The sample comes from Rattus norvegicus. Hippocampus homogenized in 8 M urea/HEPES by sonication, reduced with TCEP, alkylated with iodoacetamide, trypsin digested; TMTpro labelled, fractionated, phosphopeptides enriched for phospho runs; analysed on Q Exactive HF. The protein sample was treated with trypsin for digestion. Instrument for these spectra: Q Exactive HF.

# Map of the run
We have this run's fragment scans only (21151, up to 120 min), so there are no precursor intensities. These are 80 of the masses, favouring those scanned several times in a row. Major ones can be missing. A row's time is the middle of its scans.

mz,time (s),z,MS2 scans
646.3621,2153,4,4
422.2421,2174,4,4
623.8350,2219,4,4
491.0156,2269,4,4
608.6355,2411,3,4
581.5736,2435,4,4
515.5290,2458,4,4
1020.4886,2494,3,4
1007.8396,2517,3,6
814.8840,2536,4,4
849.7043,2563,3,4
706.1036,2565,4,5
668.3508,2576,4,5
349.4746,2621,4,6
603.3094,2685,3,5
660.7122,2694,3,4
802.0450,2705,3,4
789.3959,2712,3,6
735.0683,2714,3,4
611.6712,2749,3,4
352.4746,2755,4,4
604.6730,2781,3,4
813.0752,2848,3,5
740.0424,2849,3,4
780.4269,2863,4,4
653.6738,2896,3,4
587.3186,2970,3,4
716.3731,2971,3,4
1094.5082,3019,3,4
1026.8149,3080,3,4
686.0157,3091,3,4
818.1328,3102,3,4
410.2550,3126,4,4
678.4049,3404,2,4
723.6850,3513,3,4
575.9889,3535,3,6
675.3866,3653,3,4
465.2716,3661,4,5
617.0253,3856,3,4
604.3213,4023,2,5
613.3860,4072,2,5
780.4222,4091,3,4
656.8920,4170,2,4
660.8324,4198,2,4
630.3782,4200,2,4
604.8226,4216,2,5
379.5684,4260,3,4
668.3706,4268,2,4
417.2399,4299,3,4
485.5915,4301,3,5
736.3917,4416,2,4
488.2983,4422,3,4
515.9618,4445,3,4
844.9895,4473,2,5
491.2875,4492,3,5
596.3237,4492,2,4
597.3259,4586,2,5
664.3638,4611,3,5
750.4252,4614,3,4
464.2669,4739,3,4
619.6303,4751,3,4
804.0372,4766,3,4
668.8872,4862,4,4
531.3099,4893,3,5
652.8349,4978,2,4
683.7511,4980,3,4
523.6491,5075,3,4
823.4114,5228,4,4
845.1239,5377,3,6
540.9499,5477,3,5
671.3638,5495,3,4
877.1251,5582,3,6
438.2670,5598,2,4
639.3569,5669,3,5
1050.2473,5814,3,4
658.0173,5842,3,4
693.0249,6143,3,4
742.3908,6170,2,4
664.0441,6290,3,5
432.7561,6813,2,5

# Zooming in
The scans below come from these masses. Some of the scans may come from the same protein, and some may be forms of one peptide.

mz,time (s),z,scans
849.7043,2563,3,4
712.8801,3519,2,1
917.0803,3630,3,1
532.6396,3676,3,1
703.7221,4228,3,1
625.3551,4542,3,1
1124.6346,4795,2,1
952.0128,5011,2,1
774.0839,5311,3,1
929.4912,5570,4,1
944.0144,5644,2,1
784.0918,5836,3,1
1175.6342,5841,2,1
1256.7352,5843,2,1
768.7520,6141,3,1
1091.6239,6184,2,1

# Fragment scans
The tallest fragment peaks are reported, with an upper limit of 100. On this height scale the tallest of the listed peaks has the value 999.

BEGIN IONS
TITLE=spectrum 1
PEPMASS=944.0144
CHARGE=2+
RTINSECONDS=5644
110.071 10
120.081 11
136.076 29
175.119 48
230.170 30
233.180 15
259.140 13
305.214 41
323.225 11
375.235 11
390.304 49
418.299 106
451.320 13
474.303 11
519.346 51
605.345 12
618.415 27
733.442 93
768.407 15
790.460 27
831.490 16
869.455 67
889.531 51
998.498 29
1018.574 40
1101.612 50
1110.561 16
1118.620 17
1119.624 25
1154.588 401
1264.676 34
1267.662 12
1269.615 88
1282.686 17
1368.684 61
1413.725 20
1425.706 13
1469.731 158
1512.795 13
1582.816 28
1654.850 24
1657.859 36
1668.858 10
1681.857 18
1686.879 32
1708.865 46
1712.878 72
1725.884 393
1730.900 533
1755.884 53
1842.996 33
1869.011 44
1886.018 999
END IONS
Sequence: (+304.21)-LTVDGVETYMVVTR (confidence 99%)
Interpreted peaks: immonium Y 136.076, y1 175.119, y2-NH3 259.140, cleaved tag 305.214, y3 375.235, a1 390.304, b1 418.299, y4 474.303, b2 519.346, y5 605.345, b3 618.415, b4 733.442, y6 768.407, b5 790.460, y7 869.455, b6 889.531, y8 998.498, b7 1018.574, b8-H2O 1101.612, b8 1119.624, y10 1154.588, b9-H2O 1264.676, y11 1269.615, b9 1282.686, y12 1368.684, b10 1413.725, y13 1469.731, b11 1512.795

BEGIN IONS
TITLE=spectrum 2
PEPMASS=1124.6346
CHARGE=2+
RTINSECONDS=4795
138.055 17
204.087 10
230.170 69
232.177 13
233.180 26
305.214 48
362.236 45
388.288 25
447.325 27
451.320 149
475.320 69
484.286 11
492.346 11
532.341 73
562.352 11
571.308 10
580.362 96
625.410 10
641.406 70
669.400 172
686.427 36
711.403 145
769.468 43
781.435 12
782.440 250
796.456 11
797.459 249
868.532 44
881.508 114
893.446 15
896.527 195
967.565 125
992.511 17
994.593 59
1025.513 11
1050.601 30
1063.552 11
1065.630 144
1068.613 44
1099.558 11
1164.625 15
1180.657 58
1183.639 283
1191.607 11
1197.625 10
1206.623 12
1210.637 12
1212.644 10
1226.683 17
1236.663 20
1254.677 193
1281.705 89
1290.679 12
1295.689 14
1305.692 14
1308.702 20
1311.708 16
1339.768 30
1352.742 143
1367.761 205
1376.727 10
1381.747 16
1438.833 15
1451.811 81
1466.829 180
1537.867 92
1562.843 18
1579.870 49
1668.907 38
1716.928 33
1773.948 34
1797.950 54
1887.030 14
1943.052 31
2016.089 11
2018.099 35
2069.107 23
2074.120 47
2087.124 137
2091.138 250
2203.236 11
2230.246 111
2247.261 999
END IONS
Sequence: (+304.21)-GLGHQVATDALVAMEK(+304.21) (confidence 99%)
Interpreted peaks: cleaved tag 305.214, b1 362.236, a2 447.325, y1 451.320, b2 475.320, b3 532.341, y2-H2O 562.352, y2 580.362, a4 641.406, b4 669.400, y3 711.403, a5 769.468, y12-H2O++ 781.435, y4 782.440, b5 797.459, a6 868.532, y5 881.508, b6 896.527, b7 967.565, y6 994.593, b8-H2O 1050.601, y7 1065.630, b8 1068.613, y8 1180.657, b9 1183.639, a10 1226.683, b10-H2O 1236.663, b10 1254.677, y9 1281.705, a11 1339.768, y10 1352.742, b11 1367.761, a12 1438.833, y11 1451.811, b12 1466.829, b13 1537.867, y12-NH3 1562.843, y12 1579.870, b14 1668.907, y13 1716.928, y14 1773.948, b15 1797.950, y15 1887.030

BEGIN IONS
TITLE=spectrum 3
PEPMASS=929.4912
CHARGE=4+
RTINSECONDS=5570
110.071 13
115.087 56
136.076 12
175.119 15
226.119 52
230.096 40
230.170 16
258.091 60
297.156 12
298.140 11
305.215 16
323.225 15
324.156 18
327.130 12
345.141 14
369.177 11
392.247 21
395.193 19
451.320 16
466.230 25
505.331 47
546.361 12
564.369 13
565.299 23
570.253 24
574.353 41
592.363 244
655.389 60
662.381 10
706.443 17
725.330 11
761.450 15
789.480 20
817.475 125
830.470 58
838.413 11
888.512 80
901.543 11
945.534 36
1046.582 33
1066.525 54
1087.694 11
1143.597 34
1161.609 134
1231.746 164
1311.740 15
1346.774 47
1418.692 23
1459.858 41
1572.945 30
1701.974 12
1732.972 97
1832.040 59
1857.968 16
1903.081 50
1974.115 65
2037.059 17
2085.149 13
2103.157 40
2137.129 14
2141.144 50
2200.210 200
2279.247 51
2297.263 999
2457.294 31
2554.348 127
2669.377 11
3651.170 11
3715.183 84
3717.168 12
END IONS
Sequence: (+304.21)-SLSPQAGTDPC(+57.02)PPEAAVC(+57.02)LLDGSK(+304.21)PVNLGR (confidence 99%)
Interpreted peaks: y1 175.119, int PQ 226.119, int PC(+57.02)-CO 230.096, int PC(+57.02) 258.091, int PQA 297.156, int PEA 298.140, cleaved tag 305.215, int PPE 324.156, int AGTD 345.141, int PEAA 369.177, b1 392.247, int PPEA 395.193, int PPEAA 466.230, b2 505.331, a3 564.369, int PPEAAV 565.299, int PQAGTD 570.253, b3-H2O 574.353, b3 592.363, y6 655.389, a5 789.480, b5 817.475, b6 888.512, b7 945.534, b8 1046.582, y7 1087.694, b9-H2O 1143.597, b9 1161.609, y9 1231.746, y10 1346.774, b11 1418.692, y11 1459.858, y12 1572.945, y13 1732.972, y14 1832.040, parent++ 1857.968, y15 1903.081, y16 1974.115, y17-H2O 2085.149, y17 2103.157, y18 2200.210, y19-H2O 2279.247, y19 2297.263, y20 2457.294, y21 2554.348, y22 2669.377

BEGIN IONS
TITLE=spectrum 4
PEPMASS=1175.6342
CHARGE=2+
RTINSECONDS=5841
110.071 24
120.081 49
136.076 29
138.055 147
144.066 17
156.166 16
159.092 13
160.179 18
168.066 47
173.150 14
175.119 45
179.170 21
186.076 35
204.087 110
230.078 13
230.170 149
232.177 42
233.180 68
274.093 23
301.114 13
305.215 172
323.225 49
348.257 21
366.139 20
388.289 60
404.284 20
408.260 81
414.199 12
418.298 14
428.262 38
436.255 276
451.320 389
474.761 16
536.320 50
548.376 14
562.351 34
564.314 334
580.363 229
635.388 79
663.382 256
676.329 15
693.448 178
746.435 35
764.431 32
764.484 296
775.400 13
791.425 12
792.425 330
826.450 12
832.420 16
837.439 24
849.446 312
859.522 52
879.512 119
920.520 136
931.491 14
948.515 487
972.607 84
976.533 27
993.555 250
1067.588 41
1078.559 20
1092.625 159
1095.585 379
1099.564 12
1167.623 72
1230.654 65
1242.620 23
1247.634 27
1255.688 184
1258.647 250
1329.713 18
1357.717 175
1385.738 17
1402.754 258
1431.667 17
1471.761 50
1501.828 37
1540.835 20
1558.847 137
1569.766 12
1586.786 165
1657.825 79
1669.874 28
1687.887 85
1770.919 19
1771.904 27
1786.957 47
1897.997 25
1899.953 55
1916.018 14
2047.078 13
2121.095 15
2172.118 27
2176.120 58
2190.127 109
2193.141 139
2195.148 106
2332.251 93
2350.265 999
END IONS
Sequence: (+304.21)-MQVEGVFYVNDALEK(+304.21) (confidence 99%)
Interpreted peaks: immonium F 120.081, immonium Y 136.076, int ND 230.078, int NDA 301.114, cleaved tag 305.215, a1 408.260, int QVEG 414.199, b1 436.255, y1 451.320, a2 536.320, y2-H2O 562.351, b2 564.314, y2 580.363, a3 635.388, b3 663.382, y3 693.448, a4 764.431, y4 764.484, b4-NH3 775.400, b4 792.425, b5-NH3 832.420, b5 849.446, y5 879.512, a6 920.520, b6-NH3 931.491, b6 948.515, y6-NH3 976.533, y6 993.555, a7 1067.588, b7-NH3 1078.559, y7 1092.625, b7 1095.585, a8 1230.654, y8 1255.688, b8 1258.647, a9 1329.713, b9 1357.717, y9-NH3 1385.738, y9 1402.754, b10 1471.761, y10 1501.828, y11-H2O 1540.835, y11 1558.847, b11-NH3 1569.766, b11 1586.786, b12 1657.825, y12-H2O 1669.874, y12 1687.887, b13 1770.919, y13 1786.957, y14-NH3 1897.997, b14 1899.953, parent 2350.265

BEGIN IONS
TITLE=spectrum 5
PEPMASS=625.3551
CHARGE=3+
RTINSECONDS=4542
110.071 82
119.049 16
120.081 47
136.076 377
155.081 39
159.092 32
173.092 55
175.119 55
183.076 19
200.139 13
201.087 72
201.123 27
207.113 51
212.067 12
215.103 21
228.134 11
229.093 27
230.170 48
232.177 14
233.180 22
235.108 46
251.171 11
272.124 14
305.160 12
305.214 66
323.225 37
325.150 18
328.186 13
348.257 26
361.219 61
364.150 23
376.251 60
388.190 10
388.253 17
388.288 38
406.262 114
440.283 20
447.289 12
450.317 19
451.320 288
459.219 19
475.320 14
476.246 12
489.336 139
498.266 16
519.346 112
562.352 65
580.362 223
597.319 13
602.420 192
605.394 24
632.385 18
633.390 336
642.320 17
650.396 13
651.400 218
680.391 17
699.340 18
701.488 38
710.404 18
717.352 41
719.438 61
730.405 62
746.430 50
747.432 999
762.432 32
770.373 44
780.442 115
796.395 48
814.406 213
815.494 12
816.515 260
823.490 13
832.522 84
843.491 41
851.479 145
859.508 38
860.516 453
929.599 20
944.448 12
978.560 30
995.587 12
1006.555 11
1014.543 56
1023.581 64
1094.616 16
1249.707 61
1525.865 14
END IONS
Sequence: (+304.21)-TLNNLYAEAEK(+304.21) (confidence 99%)
Interpreted peaks: immonium Y 136.076, int AE-CO 173.092, int AE-H2O 183.076, int LN-CO 200.139, int AE 201.087, int YA-CO 207.113, int LN 228.134, int NN 229.093, int YA 235.108, int AEA 272.124, cleaved tag 305.214, int YAE 364.150, b1 406.262, y1 451.320, b2 519.346, y2-H2O 562.352, y2 580.362, a3 605.394, b3 633.390, y3 651.400, a4 719.438, b4-NH3 730.405, b4 747.432, y4-H2O 762.432, y4 780.442, a5 832.522, b5-NH3 843.491, y5 851.479, b5 860.516, a6 995.587, b6-NH3 1006.555, y6 1014.543, b6 1023.581, b7 1094.616

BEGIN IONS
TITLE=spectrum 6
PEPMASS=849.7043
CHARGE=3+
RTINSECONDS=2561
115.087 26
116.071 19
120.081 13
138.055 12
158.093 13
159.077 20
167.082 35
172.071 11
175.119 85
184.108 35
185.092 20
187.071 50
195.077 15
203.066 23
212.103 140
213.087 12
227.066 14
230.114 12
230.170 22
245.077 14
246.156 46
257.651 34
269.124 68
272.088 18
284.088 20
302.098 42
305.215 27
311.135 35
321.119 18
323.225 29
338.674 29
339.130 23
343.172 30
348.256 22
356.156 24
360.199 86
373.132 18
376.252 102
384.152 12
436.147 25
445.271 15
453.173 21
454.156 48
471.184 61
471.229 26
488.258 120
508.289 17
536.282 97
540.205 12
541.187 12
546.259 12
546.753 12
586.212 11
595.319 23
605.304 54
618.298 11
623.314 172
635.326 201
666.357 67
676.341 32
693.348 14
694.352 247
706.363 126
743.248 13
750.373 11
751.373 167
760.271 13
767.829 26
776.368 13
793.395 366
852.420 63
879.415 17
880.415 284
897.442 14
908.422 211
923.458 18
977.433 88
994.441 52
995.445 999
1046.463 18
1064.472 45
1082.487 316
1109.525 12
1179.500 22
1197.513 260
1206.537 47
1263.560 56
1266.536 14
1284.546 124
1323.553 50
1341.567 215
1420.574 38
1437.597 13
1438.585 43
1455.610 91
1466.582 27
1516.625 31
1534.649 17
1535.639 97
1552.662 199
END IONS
Sequence: (+304.21)-AC(+57.02)SAGEDPNGSDSSDSAFQNAR (confidence 99%)
Interpreted peaks: immonium F 120.081, y1-NH3 158.093, int SA 159.077, int NG 172.071, y1 175.119, int PN-CO 184.108, int DP-CO 185.092, int GE 187.071, int SD 203.066, int PN 212.103, int DP 213.087, int ED-H2O 227.066, int ED 245.077, y2 246.156, int PNG 269.124, int GED-H2O 284.088, int GED 302.098, cleaved tag 305.215, y3-NH3 343.172, a1 348.256, int PNGS 356.156, y3 360.199, int AGED 373.132, b1 376.252, int DPNG 384.152, int PNGSD 471.184, y4-NH3 471.229, y4 488.258, a2 508.289, b2 536.282, a3 595.319, b3-H2O 605.304, y5-NH3 618.298, b3 623.314, y5 635.326, a4 666.357, b4-H2O 676.341, b4 694.352, y6 706.363, b5 751.373, y15-H2O++ 767.829, y7-NH3 776.368, y7 793.395, a6 852.420, b6 880.415, y8 908.422, b7-H2O 977.433, b7 995.445, y10-H2O 1064.472, y10 1082.487, y11-H2O 1179.500, y11 1197.513, b9 1206.537, b10 1263.560, y12-H2O 1266.536, y12 1284.546, y13-H2O 1323.553, y13 1341.567, y14-H2O 1437.597, y14-NH3 1438.585, y14 1455.610, b13-H2O 1534.649, b13 1552.662

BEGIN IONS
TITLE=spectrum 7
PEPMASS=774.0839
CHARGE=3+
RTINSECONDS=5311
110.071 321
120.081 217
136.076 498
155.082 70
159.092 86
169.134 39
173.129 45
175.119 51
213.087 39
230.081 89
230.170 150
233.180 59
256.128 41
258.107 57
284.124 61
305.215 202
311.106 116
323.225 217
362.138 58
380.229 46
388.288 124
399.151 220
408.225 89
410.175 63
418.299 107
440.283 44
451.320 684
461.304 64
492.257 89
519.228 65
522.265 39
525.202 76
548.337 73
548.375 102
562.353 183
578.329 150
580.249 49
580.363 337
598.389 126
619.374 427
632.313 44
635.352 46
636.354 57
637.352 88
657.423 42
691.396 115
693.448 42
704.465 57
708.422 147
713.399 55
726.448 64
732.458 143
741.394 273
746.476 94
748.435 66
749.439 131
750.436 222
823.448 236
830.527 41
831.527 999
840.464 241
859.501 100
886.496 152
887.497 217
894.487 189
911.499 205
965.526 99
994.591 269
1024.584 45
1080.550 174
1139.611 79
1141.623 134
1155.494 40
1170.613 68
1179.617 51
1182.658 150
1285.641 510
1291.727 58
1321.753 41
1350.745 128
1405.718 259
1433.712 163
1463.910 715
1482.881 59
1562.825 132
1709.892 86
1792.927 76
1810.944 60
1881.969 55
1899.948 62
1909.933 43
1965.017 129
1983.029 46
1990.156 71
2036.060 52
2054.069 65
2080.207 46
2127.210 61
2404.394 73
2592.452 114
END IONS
Sequence: (+304.21)-GVSAIVYM(+15.99)VDAADQEK(+304.21) (confidence 99%)
Interpreted peaks: immonium Y 136.076, int DAA 258.107, cleaved tag 305.215, int M(+15.99)VD 362.138, int VYM(+15.99) 410.175, y1 451.320, b2 461.304, int YM(+15.99)VD 525.202, b3 548.337, y2-H2O 562.353, y2 580.363, b4 619.374, y3-NH3 691.396, a5 704.465, y3 708.422, b5 732.458, y4 823.448, b6 831.527, y5 894.487, y6 965.526, b7 994.591, y7 1080.550, b8 1141.623, y8 1179.617, b10-CH4SO 1291.727

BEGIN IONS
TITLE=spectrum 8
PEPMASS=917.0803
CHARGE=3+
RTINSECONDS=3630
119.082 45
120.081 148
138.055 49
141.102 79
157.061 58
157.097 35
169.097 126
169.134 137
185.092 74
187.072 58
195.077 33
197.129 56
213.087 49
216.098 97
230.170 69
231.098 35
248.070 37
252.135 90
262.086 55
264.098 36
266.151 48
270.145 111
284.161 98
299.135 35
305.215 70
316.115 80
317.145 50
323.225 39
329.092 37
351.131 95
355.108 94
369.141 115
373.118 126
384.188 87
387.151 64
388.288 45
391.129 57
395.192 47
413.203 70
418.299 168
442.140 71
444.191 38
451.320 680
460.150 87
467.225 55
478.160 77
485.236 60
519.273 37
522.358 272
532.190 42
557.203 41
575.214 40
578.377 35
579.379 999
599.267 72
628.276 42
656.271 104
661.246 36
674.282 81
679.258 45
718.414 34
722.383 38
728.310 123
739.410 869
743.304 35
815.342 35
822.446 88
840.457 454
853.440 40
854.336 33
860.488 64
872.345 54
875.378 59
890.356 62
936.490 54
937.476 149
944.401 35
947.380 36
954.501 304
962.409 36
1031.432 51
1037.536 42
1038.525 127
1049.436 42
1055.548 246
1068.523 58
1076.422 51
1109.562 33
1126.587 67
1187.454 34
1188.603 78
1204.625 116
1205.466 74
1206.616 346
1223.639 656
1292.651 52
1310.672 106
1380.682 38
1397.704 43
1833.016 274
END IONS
Sequence: ETC(+57.02)SPVSEGEEFSSPATNTC(+57.02)GAK(+304.21) (confidence 99%)
Interpreted peaks: immonium F 120.081, int PA-CO 141.102, int SP-CO 157.097, int PA 169.097, int PV-CO 169.134, int SP 185.092, int EG 187.072, int PV 197.129, b2-H2O 213.087, int TN 216.098, b2 231.098, int C(+57.02)S 248.070, int PAT-H2O 252.135, int TC(+57.02) 262.086, int SPV-H2O 266.151, int PAT 270.145, int SPV 284.161, int TNT-H2O 299.135, cleaved tag 305.215, int EGE 316.115, int TNT 317.145, b3-H2O 373.118, int PATN 384.188, b3 391.129, int PVSE 413.203, int C(+57.02)SPV 444.191, y1 451.320, b4-H2O 460.150, b4 478.160, int PATNT 485.236, y7-H2O++ 519.273, y2 522.358, b5-H2O 557.203, b5 575.214, y3 579.379, int PVSEGE 599.267, b6-H2O 656.271, b6 674.282, y4-NH3 722.383, y4 739.410, b7-H2O 743.304, y5-H2O 822.446, y5 840.457, b8-H2O 872.345, b8 890.356, y6-H2O 936.490, y6-NH3 937.476, b9 947.380, y6 954.501, y7-H2O 1037.536, y7-NH3 1038.525, y7 1055.548, b10 1076.422, y8-NH3 1109.562, y8 1126.587, b11-H2O 1187.454, b11 1205.466, y9-NH3 1206.616, y9 1223.639, y10-H2O 1292.651, y10 1310.672, y11-NH3 1380.682, y11 1397.704

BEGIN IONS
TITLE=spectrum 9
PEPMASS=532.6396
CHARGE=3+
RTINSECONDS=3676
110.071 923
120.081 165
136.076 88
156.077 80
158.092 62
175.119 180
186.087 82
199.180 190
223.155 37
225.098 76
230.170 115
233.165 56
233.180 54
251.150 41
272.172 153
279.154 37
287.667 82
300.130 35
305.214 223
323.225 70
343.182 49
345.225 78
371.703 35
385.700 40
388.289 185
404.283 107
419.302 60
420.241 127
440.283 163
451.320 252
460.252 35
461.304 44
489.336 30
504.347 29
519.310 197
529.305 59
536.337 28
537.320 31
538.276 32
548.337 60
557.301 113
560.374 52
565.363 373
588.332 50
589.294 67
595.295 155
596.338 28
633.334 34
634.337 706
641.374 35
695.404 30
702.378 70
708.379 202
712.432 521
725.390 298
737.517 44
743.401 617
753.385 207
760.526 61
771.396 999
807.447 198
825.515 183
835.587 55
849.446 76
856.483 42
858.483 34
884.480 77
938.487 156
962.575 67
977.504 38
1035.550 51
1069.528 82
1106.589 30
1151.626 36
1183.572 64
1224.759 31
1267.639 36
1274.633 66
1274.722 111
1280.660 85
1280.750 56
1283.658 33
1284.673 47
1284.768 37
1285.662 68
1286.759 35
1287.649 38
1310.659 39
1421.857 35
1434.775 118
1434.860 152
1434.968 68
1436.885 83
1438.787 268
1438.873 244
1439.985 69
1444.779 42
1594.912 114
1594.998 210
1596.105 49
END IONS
Sequence: (+304.21)-VDN(+0.98)HLFNK(+304.21) (confidence 99%)
Interpreted peaks: immonium H 110.071, immonium F 120.081, cleaved tag 305.214, b1 404.283, y1 451.320, b2 519.310, y2-NH3 548.337, y2 565.363, b3 634.337, y3-NH3 695.404, y3 712.432, a4 743.401, b4-H2O 753.385, b4 771.396, y4 825.515, a5 856.483, b5 884.480, y5 962.575

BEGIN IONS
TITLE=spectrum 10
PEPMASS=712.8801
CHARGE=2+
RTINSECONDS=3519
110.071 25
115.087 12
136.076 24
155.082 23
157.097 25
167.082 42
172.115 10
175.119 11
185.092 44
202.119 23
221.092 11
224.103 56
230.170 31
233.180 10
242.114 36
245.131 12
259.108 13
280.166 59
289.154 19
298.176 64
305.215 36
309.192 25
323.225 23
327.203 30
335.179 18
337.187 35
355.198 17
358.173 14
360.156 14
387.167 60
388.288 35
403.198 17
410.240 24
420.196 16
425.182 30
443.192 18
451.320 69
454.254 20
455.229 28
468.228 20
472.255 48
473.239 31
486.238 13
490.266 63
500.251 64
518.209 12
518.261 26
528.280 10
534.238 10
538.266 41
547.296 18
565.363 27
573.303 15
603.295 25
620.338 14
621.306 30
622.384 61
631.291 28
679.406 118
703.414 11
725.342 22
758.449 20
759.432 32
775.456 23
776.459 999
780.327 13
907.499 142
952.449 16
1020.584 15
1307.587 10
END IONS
Sequence: no peptide assigned

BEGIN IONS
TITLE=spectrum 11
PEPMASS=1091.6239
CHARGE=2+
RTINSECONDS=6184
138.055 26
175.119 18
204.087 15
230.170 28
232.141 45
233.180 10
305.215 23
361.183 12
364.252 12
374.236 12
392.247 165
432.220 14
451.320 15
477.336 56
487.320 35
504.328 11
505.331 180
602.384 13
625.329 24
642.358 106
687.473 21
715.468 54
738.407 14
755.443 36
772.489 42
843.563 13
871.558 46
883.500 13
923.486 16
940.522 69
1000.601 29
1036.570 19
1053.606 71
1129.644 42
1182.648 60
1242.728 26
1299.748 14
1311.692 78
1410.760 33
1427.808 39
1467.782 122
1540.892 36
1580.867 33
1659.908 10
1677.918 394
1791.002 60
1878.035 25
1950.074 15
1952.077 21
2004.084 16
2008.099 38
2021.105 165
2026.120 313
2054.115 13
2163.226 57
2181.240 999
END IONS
Sequence: (+304.21)-SLPLGVEELGQLPLAEGR (confidence 99%)
Interpreted peaks: y1 175.119, y2 232.141, cleaved tag 305.215, y3 361.183, a1 364.252, b1 392.247, y4 432.220, a2 477.336, b2-H2O 487.320, b2 505.331, b3 602.384, y6-NH3 625.329, y6 642.358, a4 687.473, b4 715.468, y7 755.443, b5 772.489, a6 843.563, b6 871.558, y8 883.500, y9 940.522, b7 1000.601, y10-NH3 1036.570, y10 1053.606, b8 1129.644, y11 1182.648, b9 1242.728, b10 1299.748, y12 1311.692, y13 1410.760, b11 1427.808, y14 1467.782, b12 1540.892, y15 1580.867, y16-H2O 1659.908, y16 1677.918, y17 1791.002

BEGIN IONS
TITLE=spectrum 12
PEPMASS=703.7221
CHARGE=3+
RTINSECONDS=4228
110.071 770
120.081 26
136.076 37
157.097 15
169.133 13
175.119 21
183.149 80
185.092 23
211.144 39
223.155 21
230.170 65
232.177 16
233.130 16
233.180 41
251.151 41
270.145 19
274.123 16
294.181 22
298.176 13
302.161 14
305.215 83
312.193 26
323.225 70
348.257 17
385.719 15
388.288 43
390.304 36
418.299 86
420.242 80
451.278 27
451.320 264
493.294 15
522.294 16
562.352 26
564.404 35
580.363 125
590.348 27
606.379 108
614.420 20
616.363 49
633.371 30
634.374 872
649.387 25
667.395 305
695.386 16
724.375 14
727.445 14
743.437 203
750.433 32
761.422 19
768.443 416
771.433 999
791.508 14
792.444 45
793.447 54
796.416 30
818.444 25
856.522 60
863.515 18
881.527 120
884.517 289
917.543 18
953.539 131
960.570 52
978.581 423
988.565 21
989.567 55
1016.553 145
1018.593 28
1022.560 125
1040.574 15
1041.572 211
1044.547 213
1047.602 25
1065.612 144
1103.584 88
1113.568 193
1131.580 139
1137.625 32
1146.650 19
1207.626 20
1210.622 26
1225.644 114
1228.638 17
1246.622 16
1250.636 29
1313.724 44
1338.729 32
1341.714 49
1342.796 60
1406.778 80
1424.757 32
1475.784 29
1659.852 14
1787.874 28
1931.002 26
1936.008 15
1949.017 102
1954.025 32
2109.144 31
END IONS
Sequence: (+304.21)-DTLHLC(+57.02)SPLTSEK(+304.21) (confidence 99%)
Interpreted peaks: immonium H 110.071, int SP-CO 157.097, int PL-CO 183.149, int SP 185.092, int PL 211.144, int LH-CO 223.155, int LH 251.151, int LC(+57.02) 274.123, int PLT-H2O 294.181, int SPL 298.176, cleaved tag 305.215, int PLT 312.193, b1 420.242, y1 451.320, a2 493.294, y2-H2O 562.352, y2 580.363, a3 606.379, b3-H2O 616.363, b3 634.374, y3-H2O 649.387, y3 667.395, a4 743.437, y4-H2O 750.433, y4 768.443, b4 771.433, a5 856.522, y5-H2O 863.515, y5 881.527, b5 884.517, y6-H2O 960.570, y6 978.581, a6 1016.553, b6 1044.547, y7-H2O 1047.602, y7 1065.612, a7 1103.584, b7-H2O 1113.568, b7 1131.580, y8-H2O 1207.626, b8-H2O 1210.622, y8 1225.644, b8 1228.638, a9 1313.724, y9 1338.729, b9 1341.714, b10-H2O 1424.757, y10 1475.784, parent 2109.144
Likely also present: (+304.21)-IPVPEDK(+304.21) [z=2] - b3 614.420, y3 695.386, y4 792.444, y6 988.565

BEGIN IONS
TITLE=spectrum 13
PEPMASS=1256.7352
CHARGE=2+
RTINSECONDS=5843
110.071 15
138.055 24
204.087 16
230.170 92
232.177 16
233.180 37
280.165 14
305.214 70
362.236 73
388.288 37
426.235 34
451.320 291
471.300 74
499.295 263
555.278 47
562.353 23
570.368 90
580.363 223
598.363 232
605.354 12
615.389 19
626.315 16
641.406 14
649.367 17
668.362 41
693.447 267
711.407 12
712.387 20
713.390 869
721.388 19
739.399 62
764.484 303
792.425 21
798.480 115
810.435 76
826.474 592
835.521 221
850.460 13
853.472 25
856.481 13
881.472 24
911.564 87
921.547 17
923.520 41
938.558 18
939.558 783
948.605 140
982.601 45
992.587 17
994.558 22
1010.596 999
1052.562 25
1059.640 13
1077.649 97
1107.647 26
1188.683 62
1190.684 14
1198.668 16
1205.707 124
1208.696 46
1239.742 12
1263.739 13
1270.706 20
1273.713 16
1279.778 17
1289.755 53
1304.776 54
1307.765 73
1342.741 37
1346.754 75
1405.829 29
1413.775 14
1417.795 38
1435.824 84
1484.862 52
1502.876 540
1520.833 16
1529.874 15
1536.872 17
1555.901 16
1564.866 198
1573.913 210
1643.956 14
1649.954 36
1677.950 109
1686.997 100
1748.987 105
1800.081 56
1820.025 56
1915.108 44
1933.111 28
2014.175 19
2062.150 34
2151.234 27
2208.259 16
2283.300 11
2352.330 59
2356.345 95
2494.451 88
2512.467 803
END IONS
Sequence: (+304.21)-GHVDILAPTVQELAALEK(+304.21) (confidence 99%)
Interpreted peaks: immonium H 110.071, cleaved tag 305.214, b1 362.236, int PTVQ 426.235, y1 451.320, a2 471.300, b2 499.295, int PTVQE 555.278, y2-H2O 562.353, a3 570.368, y2 580.363, b3 598.363, int PTVQEL 668.362, y3 693.447, b4 713.390, y4 764.484, a5 798.480, b5 826.474, y5 835.521, a6 911.564, b6-H2O 921.547, b6 939.558, y6 948.605, a7 982.601, b7-H2O 992.587, b7 1010.596, y7-H2O 1059.640, y7 1077.649, b8 1107.647, y8-NH3 1188.683, b9-H2O 1190.684, y8 1205.707, b9 1208.696, a10 1279.778, b10-H2O 1289.755, y9 1304.776, b10 1307.765, y10 1405.829, b11 1435.824, y11-H2O 1484.862, y11 1502.876, a12 1536.872, y12-H2O 1555.901, b12 1564.866, y12 1573.913, a13 1649.954, b13 1677.950, y13 1686.997, b14 1748.987, y14 1800.081, b15 1820.025, y15 1915.108, b16 1933.111, y16 2014.175, b17 2062.150, y17 2151.234, parent 2512.467

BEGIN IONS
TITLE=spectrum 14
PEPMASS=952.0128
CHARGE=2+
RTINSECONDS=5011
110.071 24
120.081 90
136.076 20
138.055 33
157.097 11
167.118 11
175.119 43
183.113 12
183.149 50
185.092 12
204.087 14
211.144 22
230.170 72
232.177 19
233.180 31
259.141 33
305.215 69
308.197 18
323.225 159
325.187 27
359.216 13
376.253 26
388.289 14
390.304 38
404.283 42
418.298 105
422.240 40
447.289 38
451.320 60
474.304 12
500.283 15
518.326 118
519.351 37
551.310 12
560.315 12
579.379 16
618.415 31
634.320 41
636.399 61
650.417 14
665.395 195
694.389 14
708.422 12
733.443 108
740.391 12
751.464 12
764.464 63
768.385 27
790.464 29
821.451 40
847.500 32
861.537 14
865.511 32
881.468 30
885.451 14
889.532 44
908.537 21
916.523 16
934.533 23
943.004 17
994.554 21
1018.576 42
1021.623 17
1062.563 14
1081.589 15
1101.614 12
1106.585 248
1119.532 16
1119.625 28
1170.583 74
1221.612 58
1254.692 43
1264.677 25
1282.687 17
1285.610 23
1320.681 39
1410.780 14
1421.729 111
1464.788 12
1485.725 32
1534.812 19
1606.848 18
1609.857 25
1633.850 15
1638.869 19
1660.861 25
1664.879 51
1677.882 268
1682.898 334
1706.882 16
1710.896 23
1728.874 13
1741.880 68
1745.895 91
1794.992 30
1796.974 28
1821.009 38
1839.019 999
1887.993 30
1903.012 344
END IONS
Relative to scan 1, this peptide measures about 16.00 Da heavier. Recurring here: that scan's b4, b5, b6, b7, b8, b9, y1 and y4. Moved by the same mass: scan 1's y7 to 885.451, y10 to 1170.583, y11 to 1285.610, y13 to 1485.725.
Sequence: (+304.21)-LTVDGVETYM(+15.99)VVTR (confidence 99%)
Interpreted peaks: immonium Y 136.076, y1 175.119, y2-NH3 259.141, cleaved tag 305.215, a1 390.304, b1 418.298, y4 474.304, b2 519.351, b3 618.415, b4 733.443, b5 790.464, y7-CH4SO 821.451, a6 861.537, y7 885.451, b6 889.532, parent-H2O++ 943.004, b7 1018.576, b8-H2O 1101.614, y10-CH4SO 1106.585, b8 1119.625, y10 1170.583, y11-CH4SO 1221.612, a9 1254.692, b9-H2O 1264.677, b9 1282.687, y11 1285.610, y12-CH4SO 1320.681, y13-CH4SO 1421.729, b11-CH4SO 1464.788, y13 1485.725, b12-H2O 1609.857, b13-H2O 1710.896, parent 1903.012

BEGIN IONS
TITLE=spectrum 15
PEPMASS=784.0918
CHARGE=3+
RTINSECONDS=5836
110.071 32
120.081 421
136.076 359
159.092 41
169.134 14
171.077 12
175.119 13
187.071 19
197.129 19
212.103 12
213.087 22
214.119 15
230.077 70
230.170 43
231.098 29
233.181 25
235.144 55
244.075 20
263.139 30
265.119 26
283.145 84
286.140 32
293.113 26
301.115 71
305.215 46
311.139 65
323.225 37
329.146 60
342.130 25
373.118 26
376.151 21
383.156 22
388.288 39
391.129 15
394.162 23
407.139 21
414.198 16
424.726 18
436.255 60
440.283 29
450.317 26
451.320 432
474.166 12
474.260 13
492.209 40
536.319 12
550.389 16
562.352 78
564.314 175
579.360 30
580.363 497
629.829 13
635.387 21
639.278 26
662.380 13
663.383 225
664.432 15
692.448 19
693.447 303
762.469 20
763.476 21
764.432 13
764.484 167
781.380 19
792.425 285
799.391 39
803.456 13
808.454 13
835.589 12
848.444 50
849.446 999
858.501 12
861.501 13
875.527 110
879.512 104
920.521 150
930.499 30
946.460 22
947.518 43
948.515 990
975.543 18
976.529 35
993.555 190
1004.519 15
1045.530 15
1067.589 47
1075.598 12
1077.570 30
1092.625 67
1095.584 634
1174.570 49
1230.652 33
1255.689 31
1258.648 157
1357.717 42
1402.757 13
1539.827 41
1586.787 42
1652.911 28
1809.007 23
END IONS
Same neutral mass as scan 4, in a different charge state and at about the same time. Recurring here: that scan's y2, y3, y4, y5, y6, y7, y8 and y9.
Sequence: (+304.21)-MQVEGVFYVNDALEK(+304.21) (confidence 99%)
Interpreted peaks: immonium F 120.081, immonium Y 136.076, int EG 187.071, int VN 214.119, int ND 230.077, int YV-CO 235.144, int YV 263.139, int FY-CO 283.145, int VEG 286.140, int NDA 301.115, cleaved tag 305.215, int FY 311.139, int VND 329.146, int QVEG 414.198, b1 436.255, y1 451.320, int YVND 492.209, a2 536.319, y2-H2O 562.352, b2 564.314, y2 580.363, a3 635.387, b3 663.383, y3 693.447, a4 764.432, y4 764.484, b4 792.425, b5 849.446, y5-H2O 861.501, y5 879.512, a6 920.521, b6-H2O 930.499, b6 948.515, y6-H2O 975.543, y6-NH3 976.529, y6 993.555, a7 1067.589, y7-NH3 1075.598, b7-H2O 1077.570, y7 1092.625, b7 1095.584, a8 1230.652, y8 1255.689, b8 1258.648, b9 1357.717, y9 1402.757, b11 1586.787

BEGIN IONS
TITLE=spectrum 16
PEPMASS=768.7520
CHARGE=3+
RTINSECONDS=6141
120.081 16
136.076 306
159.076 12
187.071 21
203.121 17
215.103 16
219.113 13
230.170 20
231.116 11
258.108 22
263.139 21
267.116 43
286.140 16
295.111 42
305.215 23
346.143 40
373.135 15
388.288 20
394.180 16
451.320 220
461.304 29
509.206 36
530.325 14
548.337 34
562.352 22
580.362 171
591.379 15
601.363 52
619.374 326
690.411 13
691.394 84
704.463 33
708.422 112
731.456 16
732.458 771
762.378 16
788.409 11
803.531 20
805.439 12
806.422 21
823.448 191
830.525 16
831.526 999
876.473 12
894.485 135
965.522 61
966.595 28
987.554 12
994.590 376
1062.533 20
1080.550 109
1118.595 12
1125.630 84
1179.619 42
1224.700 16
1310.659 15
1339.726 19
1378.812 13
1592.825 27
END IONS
Compared with scan 7, this peptide measures about 16.00 Da lighter. The peaks in common include scan 7's y1, y2, y3, y4, y5, y6, y7 and y8. Moved by the same mass: that scan's b8 to 1125.630.
Sequence: (+304.21)-GVSAIVYMVDAADQEK(+304.21) (confidence 99%)
Interpreted peaks: immonium Y 136.076, int SA 159.076, int DA 187.071, int MV-CO 203.121, int VD 215.103, int MV 231.116, int QE 258.108, int VY 263.139, int YM-CO 267.116, int VDA 286.140, int YM 295.111, cleaved tag 305.215, int MVD 346.143, int DQE 373.135, int VYM 394.180, y1 451.320, b2 461.304, int YMVD 509.206, b3-H2O 530.325, b3 548.337, y2-H2O 562.352, y2 580.362, a4 591.379, b4-H2O 601.363, b4 619.374, y3-H2O 690.411, y3-NH3 691.394, a5 704.463, y3 708.422, b5 732.458, a6 803.531, y4-H2O 805.439, y4-NH3 806.422, y4 823.448, b6 831.526, y5-H2O 876.473, y5 894.485, y6 965.522, a7 966.595, b7 994.590, y7-H2O 1062.533, y7 1080.550, b8 1125.630, y8 1179.619, b9 1224.700, y9 1310.659, b10 1339.726

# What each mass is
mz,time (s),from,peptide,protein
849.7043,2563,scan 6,(+304.21)-AC(+57.02)SAGEDPNGSDSSDSAFQNAR,Prickle2
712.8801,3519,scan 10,not assigned,-
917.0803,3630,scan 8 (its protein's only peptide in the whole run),ETC(+57.02)SPVSEGEEFSSPATNTC(+57.02)GAK(+304.21),Slc7a14 (rests on one peptide)
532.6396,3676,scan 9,(+304.21)-VDN(+0.98)HLFNK(+304.21),Pip4k2b (or a close relative)
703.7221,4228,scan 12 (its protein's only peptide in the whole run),(+304.21)-DTLHLC(+57.02)SPLTSEK(+304.21),Prcp (rests on one peptide)
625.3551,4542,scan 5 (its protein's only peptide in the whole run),(+304.21)-TLNNLYAEAEK(+304.21),Golga7 (rests on one peptide)
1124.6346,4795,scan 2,(+304.21)-GLGHQVATDALVAMEK(+304.21),Rtcb
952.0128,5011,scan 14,(+304.21)-LTVDGVETYM(+15.99)VVTR,Pip4k2b
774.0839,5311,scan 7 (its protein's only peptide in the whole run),(+304.21)-GVSAIVYM(+15.99)VDAADQEK(+304.21),Arl8a (rests on one peptide)
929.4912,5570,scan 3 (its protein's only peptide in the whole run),(+304.21)-SLSPQAGTDPC(+57.02)PPEAAVC(+57.02)LLDGSK(+304.21)PVNLGR,Igf2r (rests on one peptide)
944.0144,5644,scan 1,(+304.21)-LTVDGVETYMVVTR,Pip4k2b
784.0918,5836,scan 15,(+304.21)-MQVEGVFYVNDALEK(+304.21),Rtcb
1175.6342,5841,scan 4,(+304.21)-MQVEGVFYVNDALEK(+304.21),Rtcb
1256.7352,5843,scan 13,(+304.21)-GHVDILAPTVQELAALEK(+304.21),Ddx1
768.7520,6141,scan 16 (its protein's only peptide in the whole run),(+304.21)-GVSAIVYMVDAADQEK(+304.21),Arl8a (rests on one peptide)
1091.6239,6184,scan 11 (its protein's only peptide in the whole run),(+304.21)-SLPLGVEELGQLPLAEGR,Rgs14 (rests on one peptide)

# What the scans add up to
- Scans 1, 9 and 14: 2 peptides of Phosphatidylinositol 5-phosphate 4-kinase type-2 beta (Pip4k2b, O88377). These scans cover residues 79-86 and 189-202 of its 416 residues. 1 of the peptides could also come from a close relative.
- Scans 2, 4 and 15: 2 peptides of RNA-splicing ligase RtcB homolog (Rtcb, Q6AYT3). These scans cover residues 30-44 and 264-279 of its 505 residues.